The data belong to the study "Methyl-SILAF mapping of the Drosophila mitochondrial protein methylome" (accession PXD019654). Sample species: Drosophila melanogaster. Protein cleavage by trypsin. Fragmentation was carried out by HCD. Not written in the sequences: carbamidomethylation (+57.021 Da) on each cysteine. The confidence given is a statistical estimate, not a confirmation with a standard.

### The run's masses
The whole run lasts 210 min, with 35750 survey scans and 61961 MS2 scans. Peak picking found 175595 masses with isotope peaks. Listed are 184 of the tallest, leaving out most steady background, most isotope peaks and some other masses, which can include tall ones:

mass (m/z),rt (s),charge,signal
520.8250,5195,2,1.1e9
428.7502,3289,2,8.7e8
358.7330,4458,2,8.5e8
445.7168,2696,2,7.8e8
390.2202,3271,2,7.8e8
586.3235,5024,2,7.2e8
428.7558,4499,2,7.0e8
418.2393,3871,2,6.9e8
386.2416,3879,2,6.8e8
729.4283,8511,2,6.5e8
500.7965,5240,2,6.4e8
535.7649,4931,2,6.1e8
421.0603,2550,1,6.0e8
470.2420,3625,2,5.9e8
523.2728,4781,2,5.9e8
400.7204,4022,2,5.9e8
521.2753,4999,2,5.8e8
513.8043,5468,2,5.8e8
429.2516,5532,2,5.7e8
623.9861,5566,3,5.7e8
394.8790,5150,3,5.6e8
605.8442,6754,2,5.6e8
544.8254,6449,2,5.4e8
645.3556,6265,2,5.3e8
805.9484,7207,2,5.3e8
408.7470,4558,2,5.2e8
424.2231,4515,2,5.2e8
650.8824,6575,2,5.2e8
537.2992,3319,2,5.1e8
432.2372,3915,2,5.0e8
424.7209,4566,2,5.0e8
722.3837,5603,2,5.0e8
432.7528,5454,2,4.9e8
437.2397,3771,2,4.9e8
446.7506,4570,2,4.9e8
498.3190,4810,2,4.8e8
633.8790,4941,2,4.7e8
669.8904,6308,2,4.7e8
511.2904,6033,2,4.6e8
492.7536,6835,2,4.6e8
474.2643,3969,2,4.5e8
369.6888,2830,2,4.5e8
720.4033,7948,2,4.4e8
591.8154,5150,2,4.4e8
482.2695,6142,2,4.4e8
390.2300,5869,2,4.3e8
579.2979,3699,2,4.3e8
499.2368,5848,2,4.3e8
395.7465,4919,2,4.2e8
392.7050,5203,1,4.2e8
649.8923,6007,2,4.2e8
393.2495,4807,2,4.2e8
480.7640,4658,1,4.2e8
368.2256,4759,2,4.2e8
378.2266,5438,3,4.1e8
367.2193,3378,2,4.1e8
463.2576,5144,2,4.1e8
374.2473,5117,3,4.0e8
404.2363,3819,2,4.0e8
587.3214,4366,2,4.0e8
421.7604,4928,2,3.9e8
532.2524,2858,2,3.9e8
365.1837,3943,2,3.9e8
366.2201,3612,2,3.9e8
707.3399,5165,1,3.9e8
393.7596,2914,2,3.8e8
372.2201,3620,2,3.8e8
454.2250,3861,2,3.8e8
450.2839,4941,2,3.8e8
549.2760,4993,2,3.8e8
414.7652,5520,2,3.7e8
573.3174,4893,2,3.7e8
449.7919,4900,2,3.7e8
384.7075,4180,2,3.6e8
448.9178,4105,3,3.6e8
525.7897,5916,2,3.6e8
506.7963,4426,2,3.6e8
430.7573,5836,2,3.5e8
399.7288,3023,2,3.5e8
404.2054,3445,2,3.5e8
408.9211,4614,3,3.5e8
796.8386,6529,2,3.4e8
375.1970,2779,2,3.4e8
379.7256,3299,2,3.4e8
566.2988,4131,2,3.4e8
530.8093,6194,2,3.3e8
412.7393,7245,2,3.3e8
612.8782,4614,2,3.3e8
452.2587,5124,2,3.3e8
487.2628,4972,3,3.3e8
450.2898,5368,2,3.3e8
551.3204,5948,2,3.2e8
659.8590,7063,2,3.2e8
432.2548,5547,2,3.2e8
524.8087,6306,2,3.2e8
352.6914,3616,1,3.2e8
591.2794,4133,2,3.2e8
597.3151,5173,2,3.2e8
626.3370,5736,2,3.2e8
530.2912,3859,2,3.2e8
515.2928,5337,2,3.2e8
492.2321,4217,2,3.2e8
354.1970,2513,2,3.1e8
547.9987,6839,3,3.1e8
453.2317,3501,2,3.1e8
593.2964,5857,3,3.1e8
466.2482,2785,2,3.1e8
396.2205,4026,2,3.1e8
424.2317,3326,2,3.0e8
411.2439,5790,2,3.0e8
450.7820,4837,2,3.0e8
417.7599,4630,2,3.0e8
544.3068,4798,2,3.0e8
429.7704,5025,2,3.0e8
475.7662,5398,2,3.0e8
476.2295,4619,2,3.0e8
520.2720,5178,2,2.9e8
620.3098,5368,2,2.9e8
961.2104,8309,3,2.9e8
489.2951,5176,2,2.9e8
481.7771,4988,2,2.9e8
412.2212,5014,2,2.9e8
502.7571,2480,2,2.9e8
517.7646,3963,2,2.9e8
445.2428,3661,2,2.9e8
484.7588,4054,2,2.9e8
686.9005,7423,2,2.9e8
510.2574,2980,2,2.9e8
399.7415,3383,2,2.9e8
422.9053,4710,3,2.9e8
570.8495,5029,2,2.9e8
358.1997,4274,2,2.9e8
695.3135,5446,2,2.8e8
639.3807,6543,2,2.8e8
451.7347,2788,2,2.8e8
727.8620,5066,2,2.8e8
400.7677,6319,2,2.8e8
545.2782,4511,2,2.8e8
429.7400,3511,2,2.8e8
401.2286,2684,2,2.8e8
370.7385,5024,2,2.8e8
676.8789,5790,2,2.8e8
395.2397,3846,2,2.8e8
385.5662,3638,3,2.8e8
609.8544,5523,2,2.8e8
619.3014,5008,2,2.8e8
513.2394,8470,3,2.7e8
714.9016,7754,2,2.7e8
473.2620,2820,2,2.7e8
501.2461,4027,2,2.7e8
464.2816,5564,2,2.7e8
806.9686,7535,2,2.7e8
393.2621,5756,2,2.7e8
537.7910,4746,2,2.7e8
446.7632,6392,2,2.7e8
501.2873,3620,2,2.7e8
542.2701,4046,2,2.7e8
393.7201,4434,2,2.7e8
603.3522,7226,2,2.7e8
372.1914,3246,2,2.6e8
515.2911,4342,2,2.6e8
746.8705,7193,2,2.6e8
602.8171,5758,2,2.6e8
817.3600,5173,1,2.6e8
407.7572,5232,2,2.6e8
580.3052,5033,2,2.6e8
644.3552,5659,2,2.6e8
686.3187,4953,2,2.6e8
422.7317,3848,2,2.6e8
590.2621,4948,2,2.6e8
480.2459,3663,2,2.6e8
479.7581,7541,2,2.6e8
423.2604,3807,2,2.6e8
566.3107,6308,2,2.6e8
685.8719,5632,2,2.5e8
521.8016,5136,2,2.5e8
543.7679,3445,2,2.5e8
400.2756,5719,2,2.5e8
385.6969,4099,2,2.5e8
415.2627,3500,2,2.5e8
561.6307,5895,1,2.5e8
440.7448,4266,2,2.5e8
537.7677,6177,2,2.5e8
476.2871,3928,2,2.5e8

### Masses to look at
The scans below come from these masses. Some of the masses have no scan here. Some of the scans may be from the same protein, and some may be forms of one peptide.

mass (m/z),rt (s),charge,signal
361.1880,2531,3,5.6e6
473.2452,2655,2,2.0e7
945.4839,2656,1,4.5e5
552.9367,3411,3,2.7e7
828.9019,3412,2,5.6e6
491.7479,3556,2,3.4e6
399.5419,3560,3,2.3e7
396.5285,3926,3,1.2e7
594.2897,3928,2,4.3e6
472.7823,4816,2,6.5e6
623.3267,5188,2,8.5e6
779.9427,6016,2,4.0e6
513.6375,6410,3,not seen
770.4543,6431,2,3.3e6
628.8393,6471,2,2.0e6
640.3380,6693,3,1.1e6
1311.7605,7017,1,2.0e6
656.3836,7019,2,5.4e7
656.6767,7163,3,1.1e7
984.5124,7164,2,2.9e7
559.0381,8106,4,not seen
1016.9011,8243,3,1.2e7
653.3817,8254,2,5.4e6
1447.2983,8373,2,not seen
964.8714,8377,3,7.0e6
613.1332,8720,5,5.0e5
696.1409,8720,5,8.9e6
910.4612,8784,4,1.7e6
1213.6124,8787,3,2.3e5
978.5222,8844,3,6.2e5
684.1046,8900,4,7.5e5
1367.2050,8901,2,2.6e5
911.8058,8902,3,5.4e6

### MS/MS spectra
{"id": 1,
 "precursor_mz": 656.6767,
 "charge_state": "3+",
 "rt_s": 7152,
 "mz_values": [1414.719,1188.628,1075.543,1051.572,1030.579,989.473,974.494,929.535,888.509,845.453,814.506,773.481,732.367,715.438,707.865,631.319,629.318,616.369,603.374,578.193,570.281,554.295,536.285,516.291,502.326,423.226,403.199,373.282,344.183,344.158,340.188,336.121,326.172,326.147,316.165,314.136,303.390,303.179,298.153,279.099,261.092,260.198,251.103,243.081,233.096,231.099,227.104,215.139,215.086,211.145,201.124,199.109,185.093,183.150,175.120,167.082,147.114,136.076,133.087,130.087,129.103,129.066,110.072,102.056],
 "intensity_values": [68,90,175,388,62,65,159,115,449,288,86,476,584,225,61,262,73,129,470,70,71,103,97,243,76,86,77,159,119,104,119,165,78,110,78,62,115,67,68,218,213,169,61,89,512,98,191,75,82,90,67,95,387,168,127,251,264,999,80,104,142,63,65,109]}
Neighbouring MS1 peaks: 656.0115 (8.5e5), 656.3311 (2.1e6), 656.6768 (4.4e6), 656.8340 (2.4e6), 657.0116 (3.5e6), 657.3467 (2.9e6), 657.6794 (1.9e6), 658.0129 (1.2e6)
Fragment ions:
732.37  y6
845.45  y7
631.32  y5
516.29  y4
1075.54  y9
974.49  y8
175.12  y1
340.19  int IPE
344.18  int ELT
326.15  b5-H2O
102.06  immonium E
344.16  b5
554.30  b7
536.29  b7-H2O
1188.63  y10
423.23  y7(2+)
326.17  int ELT-H2O
316.17  y5(2+)
570.28  int PELTE
1414.72  y12
303.18  y2
129.07  b2
707.87  y12(2+)
Leading candidate: AGSGAPIPELTEITDNVQR [99%]

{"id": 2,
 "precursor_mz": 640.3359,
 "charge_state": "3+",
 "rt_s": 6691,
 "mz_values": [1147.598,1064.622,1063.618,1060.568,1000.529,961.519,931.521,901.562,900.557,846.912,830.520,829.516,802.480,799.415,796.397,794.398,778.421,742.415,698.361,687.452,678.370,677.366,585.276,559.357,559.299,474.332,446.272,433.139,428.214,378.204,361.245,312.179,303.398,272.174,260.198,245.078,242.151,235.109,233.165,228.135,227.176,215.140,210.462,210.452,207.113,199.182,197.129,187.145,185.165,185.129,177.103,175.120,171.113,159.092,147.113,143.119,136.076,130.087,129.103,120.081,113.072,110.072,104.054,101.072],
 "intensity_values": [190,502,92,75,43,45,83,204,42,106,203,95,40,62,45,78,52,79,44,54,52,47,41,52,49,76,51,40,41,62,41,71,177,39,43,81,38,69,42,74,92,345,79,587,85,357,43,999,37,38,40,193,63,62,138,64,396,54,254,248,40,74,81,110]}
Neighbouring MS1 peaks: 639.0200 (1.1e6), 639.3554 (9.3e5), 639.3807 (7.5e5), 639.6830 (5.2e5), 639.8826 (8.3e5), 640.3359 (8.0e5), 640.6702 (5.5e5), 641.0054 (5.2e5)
Fragment ions:
199.18  a2
175.12  y1
1147.60  y10
846.91  y15(2+)
227.18  b2
931.52  y8
104.05  immonium M
1060.57  y9
687.45  y6
559.36  y5
446.27  y4
802.48  y7
Leading candidate: ILGMDELSEEDKLTVAR [99%]

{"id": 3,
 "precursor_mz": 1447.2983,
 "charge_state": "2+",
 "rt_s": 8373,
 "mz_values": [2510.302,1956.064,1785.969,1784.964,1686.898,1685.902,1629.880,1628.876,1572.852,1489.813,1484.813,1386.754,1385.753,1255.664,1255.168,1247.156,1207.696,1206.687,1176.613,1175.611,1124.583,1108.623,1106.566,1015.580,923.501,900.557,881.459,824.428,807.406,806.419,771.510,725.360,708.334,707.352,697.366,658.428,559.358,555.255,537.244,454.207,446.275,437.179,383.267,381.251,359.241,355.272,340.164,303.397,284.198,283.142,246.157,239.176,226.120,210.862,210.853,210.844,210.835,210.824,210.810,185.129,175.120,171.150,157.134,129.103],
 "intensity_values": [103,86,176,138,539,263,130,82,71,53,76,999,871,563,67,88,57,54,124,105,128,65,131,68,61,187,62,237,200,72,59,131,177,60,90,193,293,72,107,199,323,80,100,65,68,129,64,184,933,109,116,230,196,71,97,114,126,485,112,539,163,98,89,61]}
Fragment ions:
1386.75  y12 isotope
284.20  b3
1385.75  y12
1255.66  y25(2+) isotope
185.13  b2
1686.90  y16 isotope
446.28  y4
559.36  y5
1685.90  y16
454.21  int PQGGN
226.12  int PQ
658.43  y6
900.56  y8
1785.97  y17 isotope
175.12  y1
1784.96  y17
1629.88  y15 isotope
355.27  a4
1176.61  y10 isotope
246.16  y2
283.14  int PQG
1175.61  y10
383.27  b4
157.13  a2
1628.88  y15
1484.81  y13
555.26  int PQGGNT
1015.58  y9
359.24  y3
1255.17  y25(2+)
340.16  int PQGG
771.51  y7
1207.70  b13 isotope
1206.69  b13
1489.81  b17-NH3
Leading candidate: LAVVPQGGNTGLVGGSVPICDEIVLSLAR at M+2 [70%]; or LAVVPQGGN(deam)TGLVGGSVPICDEIVLSLAR at M+1 [25%]
Either deamidation, or the instrument picked a heavier isotope.

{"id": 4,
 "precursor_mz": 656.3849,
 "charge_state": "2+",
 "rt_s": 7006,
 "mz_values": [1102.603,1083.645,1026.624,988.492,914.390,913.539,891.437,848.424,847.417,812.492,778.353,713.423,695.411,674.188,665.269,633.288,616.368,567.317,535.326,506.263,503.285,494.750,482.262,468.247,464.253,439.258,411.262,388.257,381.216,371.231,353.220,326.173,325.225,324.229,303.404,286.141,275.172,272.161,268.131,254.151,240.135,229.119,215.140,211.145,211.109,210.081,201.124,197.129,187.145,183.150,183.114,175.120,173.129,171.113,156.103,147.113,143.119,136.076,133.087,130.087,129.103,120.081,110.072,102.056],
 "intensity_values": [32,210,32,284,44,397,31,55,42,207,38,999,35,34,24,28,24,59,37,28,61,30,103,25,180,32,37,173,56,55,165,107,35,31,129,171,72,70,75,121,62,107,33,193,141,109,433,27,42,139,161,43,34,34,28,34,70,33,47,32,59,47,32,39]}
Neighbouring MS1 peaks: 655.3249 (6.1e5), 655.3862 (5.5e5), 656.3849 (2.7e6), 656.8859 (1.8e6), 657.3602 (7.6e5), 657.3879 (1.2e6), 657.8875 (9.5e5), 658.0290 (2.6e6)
Fragment ions:
713.42  y7
201.12  a2
913.54  y9
1083.65  y11
812.49  y8
211.15  int PL
388.26  y4
286.14  b3
211.11  b2-H2O
183.15  int PL-CO
254.15  int GLT-H2O
326.17  int PLD
229.12  b2
482.26  b5-H2O
268.13  b3-H2O
275.17  y3
272.16  int GLT
143.12  int GL-CO
503.29  y5
129.10  y1-H2O
567.32  int PLDLGA
381.22  b4-H2O
371.23  y4-NH3
187.15  int LT-CO
102.06  a1
411.26  int LTVP
695.41  y7-H2O
171.11  int GL
147.11  y1
215.14  int LT
130.09  y1-NH3
439.26  int PLDL
1026.62  y10
197.13  int VP
616.37  y6
Leading candidate: EVGLTVPLDLGAK [99%]

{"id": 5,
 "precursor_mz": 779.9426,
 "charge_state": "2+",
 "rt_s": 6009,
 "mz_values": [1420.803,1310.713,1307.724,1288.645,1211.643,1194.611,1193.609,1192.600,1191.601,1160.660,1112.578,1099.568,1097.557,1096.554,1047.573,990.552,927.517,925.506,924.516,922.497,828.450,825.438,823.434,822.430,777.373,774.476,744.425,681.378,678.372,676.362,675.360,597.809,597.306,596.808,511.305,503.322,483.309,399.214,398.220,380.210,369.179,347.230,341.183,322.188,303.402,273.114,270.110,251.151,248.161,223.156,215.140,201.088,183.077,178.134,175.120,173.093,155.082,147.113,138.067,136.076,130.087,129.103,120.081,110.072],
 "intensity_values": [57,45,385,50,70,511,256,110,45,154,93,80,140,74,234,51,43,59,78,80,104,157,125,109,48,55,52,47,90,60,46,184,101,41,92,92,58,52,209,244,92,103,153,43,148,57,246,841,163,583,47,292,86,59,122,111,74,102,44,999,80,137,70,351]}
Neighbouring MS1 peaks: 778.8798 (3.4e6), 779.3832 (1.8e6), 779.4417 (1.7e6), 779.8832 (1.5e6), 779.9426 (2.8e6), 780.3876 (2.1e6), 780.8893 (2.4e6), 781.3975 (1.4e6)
Fragment ions:
251.15  b2
223.16  a2
1307.72  y13
110.07  immonium H
380.21  b3-H2O
1047.57  y11
398.22  b3
248.16  y2
1160.66  y12
129.10  y1-H2O
347.23  y3
147.11  y1
1112.58  b11
503.32  y5
511.31  b4
130.09  y1-NH3
120.08  immonium F
1211.64  b12
483.31  a4
1420.80  y14
774.48  y8
990.55  y10
215.14  int TL
1310.71  b13
Leading candidate: HLFIGSEGTLGVVTK at M+1 [99%]

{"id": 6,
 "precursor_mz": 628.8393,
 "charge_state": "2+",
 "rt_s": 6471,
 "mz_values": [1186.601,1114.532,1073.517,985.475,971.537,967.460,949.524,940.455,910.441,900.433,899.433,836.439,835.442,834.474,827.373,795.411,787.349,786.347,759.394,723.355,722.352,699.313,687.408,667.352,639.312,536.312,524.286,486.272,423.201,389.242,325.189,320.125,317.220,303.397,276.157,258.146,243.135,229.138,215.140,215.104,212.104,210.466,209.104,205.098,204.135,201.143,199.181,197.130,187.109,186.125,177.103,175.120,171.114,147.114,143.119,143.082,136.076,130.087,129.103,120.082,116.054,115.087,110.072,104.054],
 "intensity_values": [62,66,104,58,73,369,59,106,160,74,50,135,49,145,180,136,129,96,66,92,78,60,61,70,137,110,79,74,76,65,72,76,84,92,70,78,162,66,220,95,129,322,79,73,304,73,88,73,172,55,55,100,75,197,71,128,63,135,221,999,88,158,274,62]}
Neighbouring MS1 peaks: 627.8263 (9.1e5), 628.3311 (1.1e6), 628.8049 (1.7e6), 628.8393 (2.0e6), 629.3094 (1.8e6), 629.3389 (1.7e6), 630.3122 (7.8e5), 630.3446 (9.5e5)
Fragment ions:
120.08  immonium F
204.14  y2
110.07  immonium H
129.10  y1-H2O
147.11  y1
827.37  b7
187.11  a2
834.47  y7
130.09  y1-NH3
940.46  b8
215.10  b2
317.22  y3
258.15  a3
423.20  b4
486.27  y8(2+)
971.54  y8
687.41  y6
699.31  b6
186.13  y2-H2O
Leading candidate: DVAHFEQLLGK [99%]

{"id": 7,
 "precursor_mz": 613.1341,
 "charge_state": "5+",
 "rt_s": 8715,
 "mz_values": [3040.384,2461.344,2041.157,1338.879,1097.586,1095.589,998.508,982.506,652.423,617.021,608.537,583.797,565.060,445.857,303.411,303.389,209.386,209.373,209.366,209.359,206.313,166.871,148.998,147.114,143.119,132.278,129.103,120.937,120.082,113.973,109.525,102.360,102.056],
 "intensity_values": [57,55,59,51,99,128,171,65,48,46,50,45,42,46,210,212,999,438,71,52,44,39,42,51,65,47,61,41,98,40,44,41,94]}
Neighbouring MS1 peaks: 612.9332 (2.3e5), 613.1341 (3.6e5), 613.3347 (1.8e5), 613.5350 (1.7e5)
Fragment ions:
998.51  b10
1095.59  y9
1097.59  b11
120.08  immonium F
102.06  immonium E
982.51  y8
129.10  y1-H2O
147.11  y1
Leading candidate: YGNLHGSVLGVEAVLATGQVLDLMSNFKK at M+1 [60%]

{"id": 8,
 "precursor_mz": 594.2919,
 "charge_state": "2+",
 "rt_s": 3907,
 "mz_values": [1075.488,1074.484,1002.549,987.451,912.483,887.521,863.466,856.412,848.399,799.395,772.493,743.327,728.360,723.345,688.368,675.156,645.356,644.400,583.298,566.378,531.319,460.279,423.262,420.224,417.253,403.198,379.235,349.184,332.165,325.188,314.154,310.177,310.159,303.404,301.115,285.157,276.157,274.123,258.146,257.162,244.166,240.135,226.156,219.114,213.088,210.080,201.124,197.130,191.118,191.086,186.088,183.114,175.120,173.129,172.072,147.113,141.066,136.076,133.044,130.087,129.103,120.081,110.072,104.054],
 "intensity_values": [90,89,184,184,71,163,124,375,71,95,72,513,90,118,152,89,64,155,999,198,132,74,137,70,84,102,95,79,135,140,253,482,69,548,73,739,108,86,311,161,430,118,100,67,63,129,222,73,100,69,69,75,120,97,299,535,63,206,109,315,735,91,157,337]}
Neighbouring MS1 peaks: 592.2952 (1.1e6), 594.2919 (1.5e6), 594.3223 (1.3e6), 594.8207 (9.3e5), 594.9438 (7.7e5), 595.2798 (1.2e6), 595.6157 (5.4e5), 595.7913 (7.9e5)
Fragment ions:
583.30  y5
743.33  y6
856.41  y7
104.05  immonium M
314.15  b3-H2O
201.12  b2
987.45  y8
110.07  immonium H
332.17  b3
175.12  y1
133.04  immonium C(cam)
173.13  a2
1075.49  y9 isotope
1074.48  y9
349.18  y3
183.11  b2-H2O
Leading candidate: LSMLCPHSSR [99%]

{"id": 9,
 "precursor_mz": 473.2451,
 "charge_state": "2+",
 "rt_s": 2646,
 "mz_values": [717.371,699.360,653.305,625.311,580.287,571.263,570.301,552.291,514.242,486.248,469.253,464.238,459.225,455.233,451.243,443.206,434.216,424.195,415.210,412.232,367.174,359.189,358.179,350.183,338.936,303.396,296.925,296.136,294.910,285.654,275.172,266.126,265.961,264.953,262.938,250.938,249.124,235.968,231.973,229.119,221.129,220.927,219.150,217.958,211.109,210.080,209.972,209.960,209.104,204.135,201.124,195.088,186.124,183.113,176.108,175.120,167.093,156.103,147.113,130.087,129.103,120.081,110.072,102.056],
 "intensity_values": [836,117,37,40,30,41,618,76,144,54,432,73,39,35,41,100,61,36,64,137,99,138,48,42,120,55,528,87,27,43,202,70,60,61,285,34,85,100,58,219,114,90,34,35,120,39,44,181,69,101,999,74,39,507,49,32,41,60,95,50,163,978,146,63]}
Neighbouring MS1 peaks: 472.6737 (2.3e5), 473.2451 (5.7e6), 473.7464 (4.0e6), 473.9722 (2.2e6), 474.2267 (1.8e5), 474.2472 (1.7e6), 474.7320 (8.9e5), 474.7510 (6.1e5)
Fragment ions:
201.12  a2
120.08  immonium F
717.37  y7
570.30  y6
469.25  y5
229.12  b2
275.17  y3
129.10  y1-H2O
110.07  immonium H
359.19  y7(2+)
412.23  y4
211.11  b2-H2O
699.36  y7-H2O
221.13  int FT-CO
204.14  y2
443.21  int FTGH
367.17  int TGHA
147.11  y1
296.14  int TGH
249.12  int FT
552.29  y6-H2O
195.09  int GH
464.24  precursor-H2O(2+)
266.13  int GHA
209.10  int HA
102.06  a1
130.09  y1-NH3
358.18  b3-H2O
285.65  y6(2+)
350.18  y7-H2O(2+)
167.09  int GH-CO
186.12  y2-H2O
459.23  b4-H2O
653.31  b6-H2O
Leading candidate: EVFTGHAGK [99%]

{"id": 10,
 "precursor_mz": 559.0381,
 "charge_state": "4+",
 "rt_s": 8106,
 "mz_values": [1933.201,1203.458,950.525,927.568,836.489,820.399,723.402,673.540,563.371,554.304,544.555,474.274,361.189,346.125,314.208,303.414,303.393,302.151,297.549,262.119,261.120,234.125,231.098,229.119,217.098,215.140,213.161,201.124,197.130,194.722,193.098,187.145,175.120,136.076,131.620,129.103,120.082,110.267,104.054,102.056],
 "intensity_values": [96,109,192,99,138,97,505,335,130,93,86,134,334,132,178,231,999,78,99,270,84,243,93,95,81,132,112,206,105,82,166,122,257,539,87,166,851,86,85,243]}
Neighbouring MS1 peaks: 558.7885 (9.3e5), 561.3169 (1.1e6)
Fragment ions:
120.08  immonium F
136.08  immonium Y
723.40  y5
361.19  b3
262.12  b2
175.12  y1
234.13  a2
102.06  immonium E
201.12  int DL-CO
950.53  y7
314.21  int VLT
836.49  y6
474.27  b4
215.14  int LT
346.13  int TED
563.37  y4
187.15  int LT-CO
213.16  int VL
197.13  int LT-H2O
820.40  y13-NH3(2+)
229.12  int DL
231.10  int TE
Leading candidate: NFVLTEDLEGYNICFLKR at M+2 [90%]

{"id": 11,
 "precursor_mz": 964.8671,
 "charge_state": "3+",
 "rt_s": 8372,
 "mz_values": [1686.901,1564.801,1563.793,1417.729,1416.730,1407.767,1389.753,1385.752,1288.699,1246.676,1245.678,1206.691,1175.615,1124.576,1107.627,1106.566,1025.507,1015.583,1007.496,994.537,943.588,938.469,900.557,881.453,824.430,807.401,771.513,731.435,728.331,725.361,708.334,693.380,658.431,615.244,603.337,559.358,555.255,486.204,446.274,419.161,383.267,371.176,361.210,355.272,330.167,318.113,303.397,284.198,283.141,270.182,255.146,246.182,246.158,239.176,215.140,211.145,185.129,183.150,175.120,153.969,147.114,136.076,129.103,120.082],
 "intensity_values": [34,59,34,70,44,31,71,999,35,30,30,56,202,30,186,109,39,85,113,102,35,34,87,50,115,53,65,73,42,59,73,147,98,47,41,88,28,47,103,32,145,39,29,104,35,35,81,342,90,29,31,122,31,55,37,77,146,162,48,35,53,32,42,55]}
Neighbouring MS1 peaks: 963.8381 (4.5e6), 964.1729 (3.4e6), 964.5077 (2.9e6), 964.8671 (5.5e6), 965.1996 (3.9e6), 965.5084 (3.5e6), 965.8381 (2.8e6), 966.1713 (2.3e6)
Fragment ions:
1385.75  y12
284.20  b3
1175.62  y10
1107.63  b12
183.15  int PI-CO
693.38  y12(2+)
185.13  b2
383.27  b4
355.27  a4
446.27  y4
994.54  b11
658.43  y6
283.14  int PQG
559.36  y5
900.56  y8
1015.58  y9
211.15  int PI
1389.75  y28(2+)
771.51  y7
1206.69  b13
175.12  y1
615.24  int PICDE
486.20  int PICD
728.33  int PICDEI
371.18  int PIC
1288.70  y11
1407.77  b16
246.16  y2
1246.68  b14-NH3
270.18  int AVV
555.26  int PQGGNT
Leading candidate: LAVVPQGGNTGLVGGSVPICDEIVLSLAR at M+1 [99%]

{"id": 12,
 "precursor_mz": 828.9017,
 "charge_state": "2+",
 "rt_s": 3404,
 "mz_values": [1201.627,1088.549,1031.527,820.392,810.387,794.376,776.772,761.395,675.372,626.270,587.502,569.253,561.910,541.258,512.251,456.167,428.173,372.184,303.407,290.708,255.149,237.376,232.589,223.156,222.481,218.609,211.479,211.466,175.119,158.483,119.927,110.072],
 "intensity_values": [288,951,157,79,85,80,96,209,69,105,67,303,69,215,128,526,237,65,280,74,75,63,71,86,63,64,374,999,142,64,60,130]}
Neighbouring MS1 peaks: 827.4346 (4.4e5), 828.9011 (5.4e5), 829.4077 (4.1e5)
Fragment ions:
1088.55  y12
456.17  b4
569.25  b5
1201.63  y13
428.17  a4
541.26  a5
761.40  y8
1031.53  y11
175.12  y1
110.07  immonium H
626.27  b6
820.39  precursor-NH3(2+)
Leading candidate: ASCHIGGNVSTNAGGVR [90%]

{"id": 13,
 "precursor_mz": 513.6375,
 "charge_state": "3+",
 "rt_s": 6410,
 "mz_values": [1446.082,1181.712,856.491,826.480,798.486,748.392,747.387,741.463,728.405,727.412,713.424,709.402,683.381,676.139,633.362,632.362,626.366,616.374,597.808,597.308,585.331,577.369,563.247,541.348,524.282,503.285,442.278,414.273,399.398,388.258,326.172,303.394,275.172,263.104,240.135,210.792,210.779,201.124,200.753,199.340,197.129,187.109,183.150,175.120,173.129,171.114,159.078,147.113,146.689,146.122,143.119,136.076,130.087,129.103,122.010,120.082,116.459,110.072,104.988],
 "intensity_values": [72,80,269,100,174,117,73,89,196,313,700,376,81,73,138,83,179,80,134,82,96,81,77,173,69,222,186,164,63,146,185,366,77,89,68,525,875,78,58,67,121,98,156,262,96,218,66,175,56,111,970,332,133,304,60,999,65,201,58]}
Relative to scan 4, this peptide measures about 227.14 Da heavier. Shared peaks include scan 4's y1, y3, y4, y5, y6 and y7.
Fragment ions:
713.42  y7
709.40  b7-H2O
727.41  b7
129.10  y1-H2O
503.29  y5
326.17  int PLD
626.37  b6
147.11  y1
798.49  a8
388.26  y4
130.09  y1-NH3
826.48  b8
616.37  y6
201.12  y2-NH3
275.17  y3
Leading candidate: AREVGLTVPLDLGAK [99%]

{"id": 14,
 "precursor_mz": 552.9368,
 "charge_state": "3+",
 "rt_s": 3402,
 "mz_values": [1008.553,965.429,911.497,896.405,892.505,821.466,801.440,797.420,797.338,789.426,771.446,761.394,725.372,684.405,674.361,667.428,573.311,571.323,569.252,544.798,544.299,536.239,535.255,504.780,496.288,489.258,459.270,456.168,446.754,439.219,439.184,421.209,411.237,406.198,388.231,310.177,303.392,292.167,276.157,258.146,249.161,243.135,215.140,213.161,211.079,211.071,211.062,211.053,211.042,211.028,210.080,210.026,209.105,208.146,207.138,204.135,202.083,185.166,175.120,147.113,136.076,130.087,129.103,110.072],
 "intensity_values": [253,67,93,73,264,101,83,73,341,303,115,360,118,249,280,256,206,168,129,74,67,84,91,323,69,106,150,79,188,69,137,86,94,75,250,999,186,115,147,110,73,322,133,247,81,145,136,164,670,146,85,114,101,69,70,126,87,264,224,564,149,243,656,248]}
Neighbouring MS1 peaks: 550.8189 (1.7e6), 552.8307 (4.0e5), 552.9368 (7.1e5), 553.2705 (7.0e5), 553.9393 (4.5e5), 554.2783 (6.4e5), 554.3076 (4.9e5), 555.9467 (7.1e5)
Same neutral mass as scan 12, in a different charge state and at about the same time. The peaks in common include scan 12's b4, b5, y1 and y8.
Fragment ions:
761.39  y8
797.34  b8
674.36  y7
388.23  y4
110.07  immonium H
175.12  y1
573.31  y6
459.27  y5
569.25  b5
456.17  b4
896.41  b9
965.43  b10-H2O
Leading candidate: ASCHIGGNVSTNAGGVR [99%]

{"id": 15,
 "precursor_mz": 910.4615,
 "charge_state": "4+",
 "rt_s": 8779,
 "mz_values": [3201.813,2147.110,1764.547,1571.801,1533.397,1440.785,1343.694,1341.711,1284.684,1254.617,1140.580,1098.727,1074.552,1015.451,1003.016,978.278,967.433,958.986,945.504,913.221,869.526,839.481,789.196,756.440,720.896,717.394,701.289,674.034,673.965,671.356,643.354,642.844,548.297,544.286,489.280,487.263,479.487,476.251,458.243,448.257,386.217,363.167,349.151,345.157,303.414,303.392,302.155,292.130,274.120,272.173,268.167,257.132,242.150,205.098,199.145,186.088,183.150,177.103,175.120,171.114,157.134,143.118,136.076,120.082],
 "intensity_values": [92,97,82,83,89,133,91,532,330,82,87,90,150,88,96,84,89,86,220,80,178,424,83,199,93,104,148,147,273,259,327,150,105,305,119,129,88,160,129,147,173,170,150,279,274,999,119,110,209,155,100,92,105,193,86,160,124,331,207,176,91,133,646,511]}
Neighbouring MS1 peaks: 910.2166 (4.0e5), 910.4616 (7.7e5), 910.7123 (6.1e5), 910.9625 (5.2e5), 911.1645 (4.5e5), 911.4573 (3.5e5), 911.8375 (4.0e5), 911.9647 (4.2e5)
Fragment ions:
136.08  immonium Y
1341.71  y12
120.08  immonium F
177.10  a2
1284.68  y11
345.16  b4-H2O
671.36  y12(2+)
945.50  y8
274.12  b3-H2O
175.12  y1
205.10  b2
171.11  int VA
363.17  b4
476.25  b5
642.84  y11(2+)
1074.55  y9
448.26  a5
1440.79  y13
143.12  int VA-CO
458.24  b5-H2O
489.28  y4
292.13  b3
242.15  int LAG
717.39  b8
268.17  int GPI
720.90  y13(2+)
199.15  int VV
1571.80  y14
Leading candidate: GFSAILAGDYDHLPEVAFYMVGPIEEVVEKADR at M+1 [90%]

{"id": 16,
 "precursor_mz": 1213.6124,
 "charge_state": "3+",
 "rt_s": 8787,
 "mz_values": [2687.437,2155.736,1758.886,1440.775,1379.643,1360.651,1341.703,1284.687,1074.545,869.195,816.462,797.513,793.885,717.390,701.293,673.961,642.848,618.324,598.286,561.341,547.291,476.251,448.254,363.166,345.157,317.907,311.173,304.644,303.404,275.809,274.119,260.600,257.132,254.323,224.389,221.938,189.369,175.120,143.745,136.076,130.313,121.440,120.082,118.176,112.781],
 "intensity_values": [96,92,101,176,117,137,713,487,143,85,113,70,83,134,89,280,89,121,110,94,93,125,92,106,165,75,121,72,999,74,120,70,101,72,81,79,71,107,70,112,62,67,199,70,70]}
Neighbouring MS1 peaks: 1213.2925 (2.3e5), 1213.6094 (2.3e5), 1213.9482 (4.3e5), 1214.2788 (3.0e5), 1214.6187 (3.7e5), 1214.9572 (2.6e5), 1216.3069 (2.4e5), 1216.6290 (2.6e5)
Fragment ions:
1341.70  y12
1284.69  y11
120.08  immonium F
1440.78  y13
345.16  b4-H2O
1074.55  y9
1360.65  b13
717.39  b8
476.25  b5
618.32  y5
274.12  b3-H2O
816.46  y7
136.08  immonium Y
175.12  y1
363.17  b4
448.25  a5
642.85  y11(2+)
793.89  b15(2+)
Leading candidate: GFSAILAGDYDHLPEVAFYMVGPIEEVVEKADR at M+1 [90%]

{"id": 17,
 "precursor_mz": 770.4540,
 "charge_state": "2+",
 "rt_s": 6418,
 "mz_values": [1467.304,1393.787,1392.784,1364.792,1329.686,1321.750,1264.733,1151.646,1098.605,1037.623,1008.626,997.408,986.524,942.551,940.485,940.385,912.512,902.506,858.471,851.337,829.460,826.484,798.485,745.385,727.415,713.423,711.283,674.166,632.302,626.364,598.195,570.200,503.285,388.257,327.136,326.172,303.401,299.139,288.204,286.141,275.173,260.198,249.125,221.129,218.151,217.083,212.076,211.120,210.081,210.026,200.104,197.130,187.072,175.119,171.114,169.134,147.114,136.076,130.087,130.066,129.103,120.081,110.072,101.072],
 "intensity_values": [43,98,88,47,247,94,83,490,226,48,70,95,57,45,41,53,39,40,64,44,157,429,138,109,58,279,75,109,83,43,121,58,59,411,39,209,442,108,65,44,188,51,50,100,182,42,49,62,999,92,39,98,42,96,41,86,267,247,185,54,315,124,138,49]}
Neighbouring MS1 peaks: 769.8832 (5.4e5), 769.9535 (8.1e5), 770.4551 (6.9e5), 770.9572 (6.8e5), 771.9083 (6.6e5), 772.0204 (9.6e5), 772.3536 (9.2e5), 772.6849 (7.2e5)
Fragment ions:
1151.65  b11
826.48  b8
388.26  y4
129.10  y1-H2O
713.42  y7
147.11  y1
326.17  int PLD
275.17  y3
130.09  y1-NH3
218.15  y2
798.49  a8
1393.79  b14 isotope
1321.75  b13
1392.78  b14
1264.73  b12
211.12  b2-NH3
503.29  y5
727.42  b7
1364.79  a14
286.14  int EVG
626.36  b6
Leading candidate: AREVGLTVPLDLGAK at M+1 [99%]

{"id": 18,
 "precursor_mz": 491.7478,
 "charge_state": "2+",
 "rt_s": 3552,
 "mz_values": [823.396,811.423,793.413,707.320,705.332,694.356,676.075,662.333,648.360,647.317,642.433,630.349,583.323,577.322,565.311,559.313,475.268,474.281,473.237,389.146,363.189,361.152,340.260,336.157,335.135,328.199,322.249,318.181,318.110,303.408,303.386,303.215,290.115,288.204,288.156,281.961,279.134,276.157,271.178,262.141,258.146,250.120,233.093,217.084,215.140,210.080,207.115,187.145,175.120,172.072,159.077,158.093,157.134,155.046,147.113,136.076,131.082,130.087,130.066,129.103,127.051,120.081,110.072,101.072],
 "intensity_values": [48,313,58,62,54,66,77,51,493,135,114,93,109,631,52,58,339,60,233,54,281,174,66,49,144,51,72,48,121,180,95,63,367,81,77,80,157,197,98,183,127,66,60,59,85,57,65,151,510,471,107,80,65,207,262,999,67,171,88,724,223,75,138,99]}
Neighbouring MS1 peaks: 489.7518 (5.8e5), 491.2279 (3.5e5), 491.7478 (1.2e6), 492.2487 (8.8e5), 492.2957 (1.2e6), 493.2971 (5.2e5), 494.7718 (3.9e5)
Fragment ions:
136.08  immonium Y
129.10  y1-H2O
577.32  y5
648.36  y6
172.07  b2
811.42  y7
363.19  y3
147.11  y1
155.05  b2-NH3
262.14  y2
130.09  y1-NH3
187.15  int TL-CO
335.14  b3
318.11  b3-NH3
630.35  y6-H2O
215.14  int TL
217.08  int TD
559.31  y5-H2O
793.41  y7-H2O
389.15  b4-NH3
336.16  int YAT
Leading candidate: GNYATLTDK [99%]

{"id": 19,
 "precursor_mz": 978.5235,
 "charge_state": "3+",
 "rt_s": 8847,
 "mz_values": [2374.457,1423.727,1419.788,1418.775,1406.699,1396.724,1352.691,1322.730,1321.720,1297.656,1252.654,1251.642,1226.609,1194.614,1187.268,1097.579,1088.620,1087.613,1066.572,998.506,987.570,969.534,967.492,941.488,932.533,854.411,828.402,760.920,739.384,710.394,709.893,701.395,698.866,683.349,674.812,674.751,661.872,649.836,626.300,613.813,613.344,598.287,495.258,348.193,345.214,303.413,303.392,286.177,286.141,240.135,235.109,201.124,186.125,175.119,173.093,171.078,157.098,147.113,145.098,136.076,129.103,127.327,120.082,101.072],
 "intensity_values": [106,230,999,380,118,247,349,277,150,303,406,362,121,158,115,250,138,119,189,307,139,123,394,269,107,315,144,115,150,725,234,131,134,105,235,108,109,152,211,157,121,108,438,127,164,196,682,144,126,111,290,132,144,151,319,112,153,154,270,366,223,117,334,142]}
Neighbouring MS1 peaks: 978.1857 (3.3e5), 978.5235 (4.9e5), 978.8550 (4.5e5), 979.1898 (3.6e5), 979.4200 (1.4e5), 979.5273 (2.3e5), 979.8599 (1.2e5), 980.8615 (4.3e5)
Fragment ions:
495.26  y4
1252.65  y11 isotope
967.49  y8
136.08  immonium Y
1251.64  y11
1352.69  y12
120.08  immonium F
854.41  y7
998.51  b10
1297.66  b13
941.49  b9
1097.58  b11
1396.72  b14
1423.73  y13
129.10  y1-H2O
626.30  y5
1066.57  y9
1194.61  y10
613.81  b12(2+)
147.11  y1
739.38  y6
828.40  b8
286.18  int LAT
101.07  immonium Q
698.87  b14(2+)
286.14  int GVE
1226.61  b12
1406.70  y13-NH3
Leading candidate: YGNLHGSVLGVEAVLATGQVLDLMSNFK at M+1 [99%]

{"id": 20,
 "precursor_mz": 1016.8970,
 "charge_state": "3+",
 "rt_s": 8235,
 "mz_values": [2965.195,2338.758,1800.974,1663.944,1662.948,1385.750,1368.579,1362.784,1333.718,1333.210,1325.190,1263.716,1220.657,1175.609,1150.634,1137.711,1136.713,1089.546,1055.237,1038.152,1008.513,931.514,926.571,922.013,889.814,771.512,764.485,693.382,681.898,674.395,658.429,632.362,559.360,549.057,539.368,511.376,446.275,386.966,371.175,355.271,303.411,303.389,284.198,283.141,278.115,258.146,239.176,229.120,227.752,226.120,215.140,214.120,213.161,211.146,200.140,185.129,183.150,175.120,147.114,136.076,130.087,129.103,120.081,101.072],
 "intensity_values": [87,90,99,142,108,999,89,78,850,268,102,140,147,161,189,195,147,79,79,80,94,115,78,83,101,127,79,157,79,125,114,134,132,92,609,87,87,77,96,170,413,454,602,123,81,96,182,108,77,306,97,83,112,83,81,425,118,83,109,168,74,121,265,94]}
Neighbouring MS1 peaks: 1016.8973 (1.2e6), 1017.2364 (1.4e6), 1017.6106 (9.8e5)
Fragment ions:
1385.75  y12
539.37  b5
284.20  int LAV
1150.63  b12
1175.61  y10
693.38  y12(2+)
1663.94  b18 isotope
1263.72  b13
632.36  b13(2+)
559.36  y5
771.51  y7
283.14  int PQG
658.43  y6
1662.95  b18
371.18  int PIC
101.07  immonium Q
446.28  y4
511.38  a5
175.12  y1
214.12  int VGG
681.90  b14(2+)
764.49  b7
1362.78  b14
Leading candidate: RLAVVPQGGNTGLVGGSVPICDEIVLSLAR at M+1 [90%]

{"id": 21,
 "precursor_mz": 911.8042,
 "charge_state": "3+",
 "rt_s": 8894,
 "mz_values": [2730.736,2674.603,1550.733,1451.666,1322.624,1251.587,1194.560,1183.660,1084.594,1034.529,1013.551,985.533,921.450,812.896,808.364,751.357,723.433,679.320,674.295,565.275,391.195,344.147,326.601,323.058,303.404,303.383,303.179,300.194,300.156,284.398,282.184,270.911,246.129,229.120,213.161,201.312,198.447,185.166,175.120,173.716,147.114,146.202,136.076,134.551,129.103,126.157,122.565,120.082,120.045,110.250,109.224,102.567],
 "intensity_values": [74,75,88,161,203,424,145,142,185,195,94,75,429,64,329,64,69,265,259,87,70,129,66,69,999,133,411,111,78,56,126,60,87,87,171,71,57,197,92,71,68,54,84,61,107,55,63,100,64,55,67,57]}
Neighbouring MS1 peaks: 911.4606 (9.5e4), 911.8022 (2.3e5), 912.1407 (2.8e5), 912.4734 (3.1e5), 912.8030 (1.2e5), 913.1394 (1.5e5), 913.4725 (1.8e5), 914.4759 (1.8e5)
Fragment ions:
921.45  y7
1251.59  y10
303.18  y2
808.36  y6
679.32  y5
1322.62  y11
185.17  a2
1034.53  y8
1084.59  b11
213.16  b2
1451.67  y12
1194.56  y9
1183.66  b12
344.15  int VDE
282.18  b3-H2O
300.19  b3
120.08  immonium F
1013.55  b10
175.12  y1
1550.73  y13
229.12  int EV
565.28  y4
300.16  int VEA
Leading candidate: VLSVDEVTGIAVVEAGCILENFDQR [99%]

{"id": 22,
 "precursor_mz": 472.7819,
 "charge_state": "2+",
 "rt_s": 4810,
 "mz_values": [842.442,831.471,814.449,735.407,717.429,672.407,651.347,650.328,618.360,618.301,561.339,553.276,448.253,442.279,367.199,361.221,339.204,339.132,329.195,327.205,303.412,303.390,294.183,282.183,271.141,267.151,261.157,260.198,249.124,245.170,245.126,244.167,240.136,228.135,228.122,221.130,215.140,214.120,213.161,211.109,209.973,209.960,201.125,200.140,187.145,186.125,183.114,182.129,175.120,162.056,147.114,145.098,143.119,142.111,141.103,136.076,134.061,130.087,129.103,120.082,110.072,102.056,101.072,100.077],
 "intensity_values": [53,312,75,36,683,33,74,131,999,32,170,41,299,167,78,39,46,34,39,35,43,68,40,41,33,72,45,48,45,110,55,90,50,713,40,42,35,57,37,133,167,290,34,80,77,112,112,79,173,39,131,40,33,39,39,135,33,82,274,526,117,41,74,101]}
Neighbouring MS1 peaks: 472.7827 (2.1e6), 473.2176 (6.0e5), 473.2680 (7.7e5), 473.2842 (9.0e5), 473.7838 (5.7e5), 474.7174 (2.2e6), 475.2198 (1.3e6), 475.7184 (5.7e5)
Fragment ions: no ion series assigned
Leading candidate: no peptide assigned

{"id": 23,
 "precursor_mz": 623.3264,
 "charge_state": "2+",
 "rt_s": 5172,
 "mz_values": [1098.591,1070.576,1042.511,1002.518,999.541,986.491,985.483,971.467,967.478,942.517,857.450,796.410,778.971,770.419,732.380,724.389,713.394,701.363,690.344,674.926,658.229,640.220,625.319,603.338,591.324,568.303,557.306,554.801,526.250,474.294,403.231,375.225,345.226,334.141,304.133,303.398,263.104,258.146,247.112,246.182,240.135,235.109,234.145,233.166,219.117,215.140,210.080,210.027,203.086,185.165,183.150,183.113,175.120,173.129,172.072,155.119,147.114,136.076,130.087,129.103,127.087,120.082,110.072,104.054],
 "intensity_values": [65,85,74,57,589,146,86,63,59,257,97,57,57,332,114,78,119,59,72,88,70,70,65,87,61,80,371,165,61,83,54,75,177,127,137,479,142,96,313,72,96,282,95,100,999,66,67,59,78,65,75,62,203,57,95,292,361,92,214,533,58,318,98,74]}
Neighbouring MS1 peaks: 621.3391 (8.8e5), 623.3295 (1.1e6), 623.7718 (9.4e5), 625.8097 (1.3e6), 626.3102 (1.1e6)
Fragment ions:
219.12  a2
999.54  y9
129.10  y1-H2O
147.11  y1
247.11  b2
942.52  y8
130.09  y1-NH3
304.13  b3
732.38  y6
240.14  b3-CH4SO
258.15  y2-H2O
603.34  y5
474.29  y4
568.30  int PIEEV
375.23  y3
104.05  immonium M
183.11  b2-CH4SO
591.32  precursor-CH4SO(2+)
Leading candidate: M(ox)VGPIEEVVEK [99%]

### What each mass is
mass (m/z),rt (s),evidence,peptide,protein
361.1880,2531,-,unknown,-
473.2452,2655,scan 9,EVFTGHAGK,ATPsynbeta
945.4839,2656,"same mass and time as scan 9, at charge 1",EVFTGHAGK,ATPsynbeta
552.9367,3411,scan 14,ASCHIGGNVSTNAGGVR,"D-2-hydroxyglutarate dehydrogenase, mitochondrial (A0A0F6QCQ6)"
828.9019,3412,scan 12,ASCHIGGNVSTNAGGVR,"D-2-hydroxyglutarate dehydrogenase, mitochondrial (A0A0F6QCQ6)"
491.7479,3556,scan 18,GNYATLTDK,"D-2-hydroxyglutarate dehydrogenase, mitochondrial (A0A0F6QCQ6)"
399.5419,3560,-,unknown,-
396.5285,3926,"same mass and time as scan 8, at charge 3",LSMLCPHSSR,"D-2-hydroxyglutarate dehydrogenase, mitochondrial (A0A0F6QCQ6)"
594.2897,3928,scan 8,LSMLCPHSSR,"D-2-hydroxyglutarate dehydrogenase, mitochondrial (A0A0F6QCQ6)"
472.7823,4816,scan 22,unknown,-
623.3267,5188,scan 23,M(ox)VGPIEEVVEK,ATPsynbeta
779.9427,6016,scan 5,HLFIGSEGTLGVVTK at M+1,"D-2-hydroxyglutarate dehydrogenase, mitochondrial (A0A0F6QCQ6)"
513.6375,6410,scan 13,AREVGLTVPLDLGAK,"D-2-hydroxyglutarate dehydrogenase, mitochondrial (A0A0F6QCQ6)"
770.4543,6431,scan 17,AREVGLTVPLDLGAK at M+1,"D-2-hydroxyglutarate dehydrogenase, mitochondrial (A0A0F6QCQ6)"
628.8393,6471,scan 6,DVAHFEQLLGK,"D-2-hydroxyglutarate dehydrogenase, mitochondrial (A0A0F6QCQ6)"
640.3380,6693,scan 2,ILGMDELSEEDKLTVAR,ATPsynbeta
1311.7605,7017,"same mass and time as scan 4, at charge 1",EVGLTVPLDLGAK,"D-2-hydroxyglutarate dehydrogenase, mitochondrial (A0A0F6QCQ6)"
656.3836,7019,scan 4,EVGLTVPLDLGAK,"D-2-hydroxyglutarate dehydrogenase, mitochondrial (A0A0F6QCQ6)"
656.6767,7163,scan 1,AGSGAPIPELTEITDNVQR,"D-2-hydroxyglutarate dehydrogenase, mitochondrial (A0A0F6QCQ6)"
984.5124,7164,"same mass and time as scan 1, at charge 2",AGSGAPIPELTEITDNVQR,"D-2-hydroxyglutarate dehydrogenase, mitochondrial (A0A0F6QCQ6)"
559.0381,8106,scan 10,NFVLTEDLEGYNICFLKR at M+2,"D-2-hydroxyglutarate dehydrogenase, mitochondrial (A0A0F6QCQ6)"
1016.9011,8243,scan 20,RLAVVPQGGNTGLVGGSVPICDEIVLSLAR at M+1,"D-2-hydroxyglutarate dehydrogenase, mitochondrial (A0A0F6QCQ6)"
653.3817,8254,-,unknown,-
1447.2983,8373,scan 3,LAVVPQGGNTGLVGGSVPICDEIVLSLAR at M+2 (uncertain),"D-2-hydroxyglutarate dehydrogenase, mitochondrial (A0A0F6QCQ6)"
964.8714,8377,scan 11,LAVVPQGGNTGLVGGSVPICDEIVLSLAR at M+1,"D-2-hydroxyglutarate dehydrogenase, mitochondrial (A0A0F6QCQ6)"
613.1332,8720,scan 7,YGNLHGSVLGVEAVLATGQVLDLMSNFKK at M+1 (uncertain),"D-2-hydroxyglutarate dehydrogenase, mitochondrial (A0A0F6QCQ6), if the peptide is right"
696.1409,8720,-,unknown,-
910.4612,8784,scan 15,GFSAILAGDYDHLPEVAFYMVGPIEEVVEKADR at M+1,ATPsynbeta
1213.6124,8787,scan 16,GFSAILAGDYDHLPEVAFYMVGPIEEVVEKADR at M+1,ATPsynbeta
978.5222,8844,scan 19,YGNLHGSVLGVEAVLATGQVLDLMSNFK at M+1,"D-2-hydroxyglutarate dehydrogenase, mitochondrial (A0A0F6QCQ6)"
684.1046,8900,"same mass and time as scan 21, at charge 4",VLSVDEVTGIAVVEAGCILENFDQR,"D-2-hydroxyglutarate dehydrogenase, mitochondrial (A0A0F6QCQ6)"
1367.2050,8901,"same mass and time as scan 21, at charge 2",VLSVDEVTGIAVVEAGCILENFDQR,"D-2-hydroxyglutarate dehydrogenase, mitochondrial (A0A0F6QCQ6)"
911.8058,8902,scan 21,VLSVDEVTGIAVVEAGCILENFDQR,"D-2-hydroxyglutarate dehydrogenase, mitochondrial (A0A0F6QCQ6)"

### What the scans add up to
- Scans 1, 3, 4, 5, 6, 8, 10, 11, 12, 13, 14, 17, 18, 19, 20 and 21: 13 peptides of D-2-hydroxyglutarate dehydrogenase, mitochondrial (CG3835, A0A0F6QCQ6). These scans cover residues 53-109, 137-166, 170-226, 230-257 and 267-291 of its 533 residues. Scan 7 may belong here too.
- Scans 2, 9, 15, 16 and 23: 4 peptides of ATP synthase subunit beta, mitochondrial (ATPsynbeta, Q05825). These scans cover residues 417-433, 449-457 and 467-499 of its 505 residues.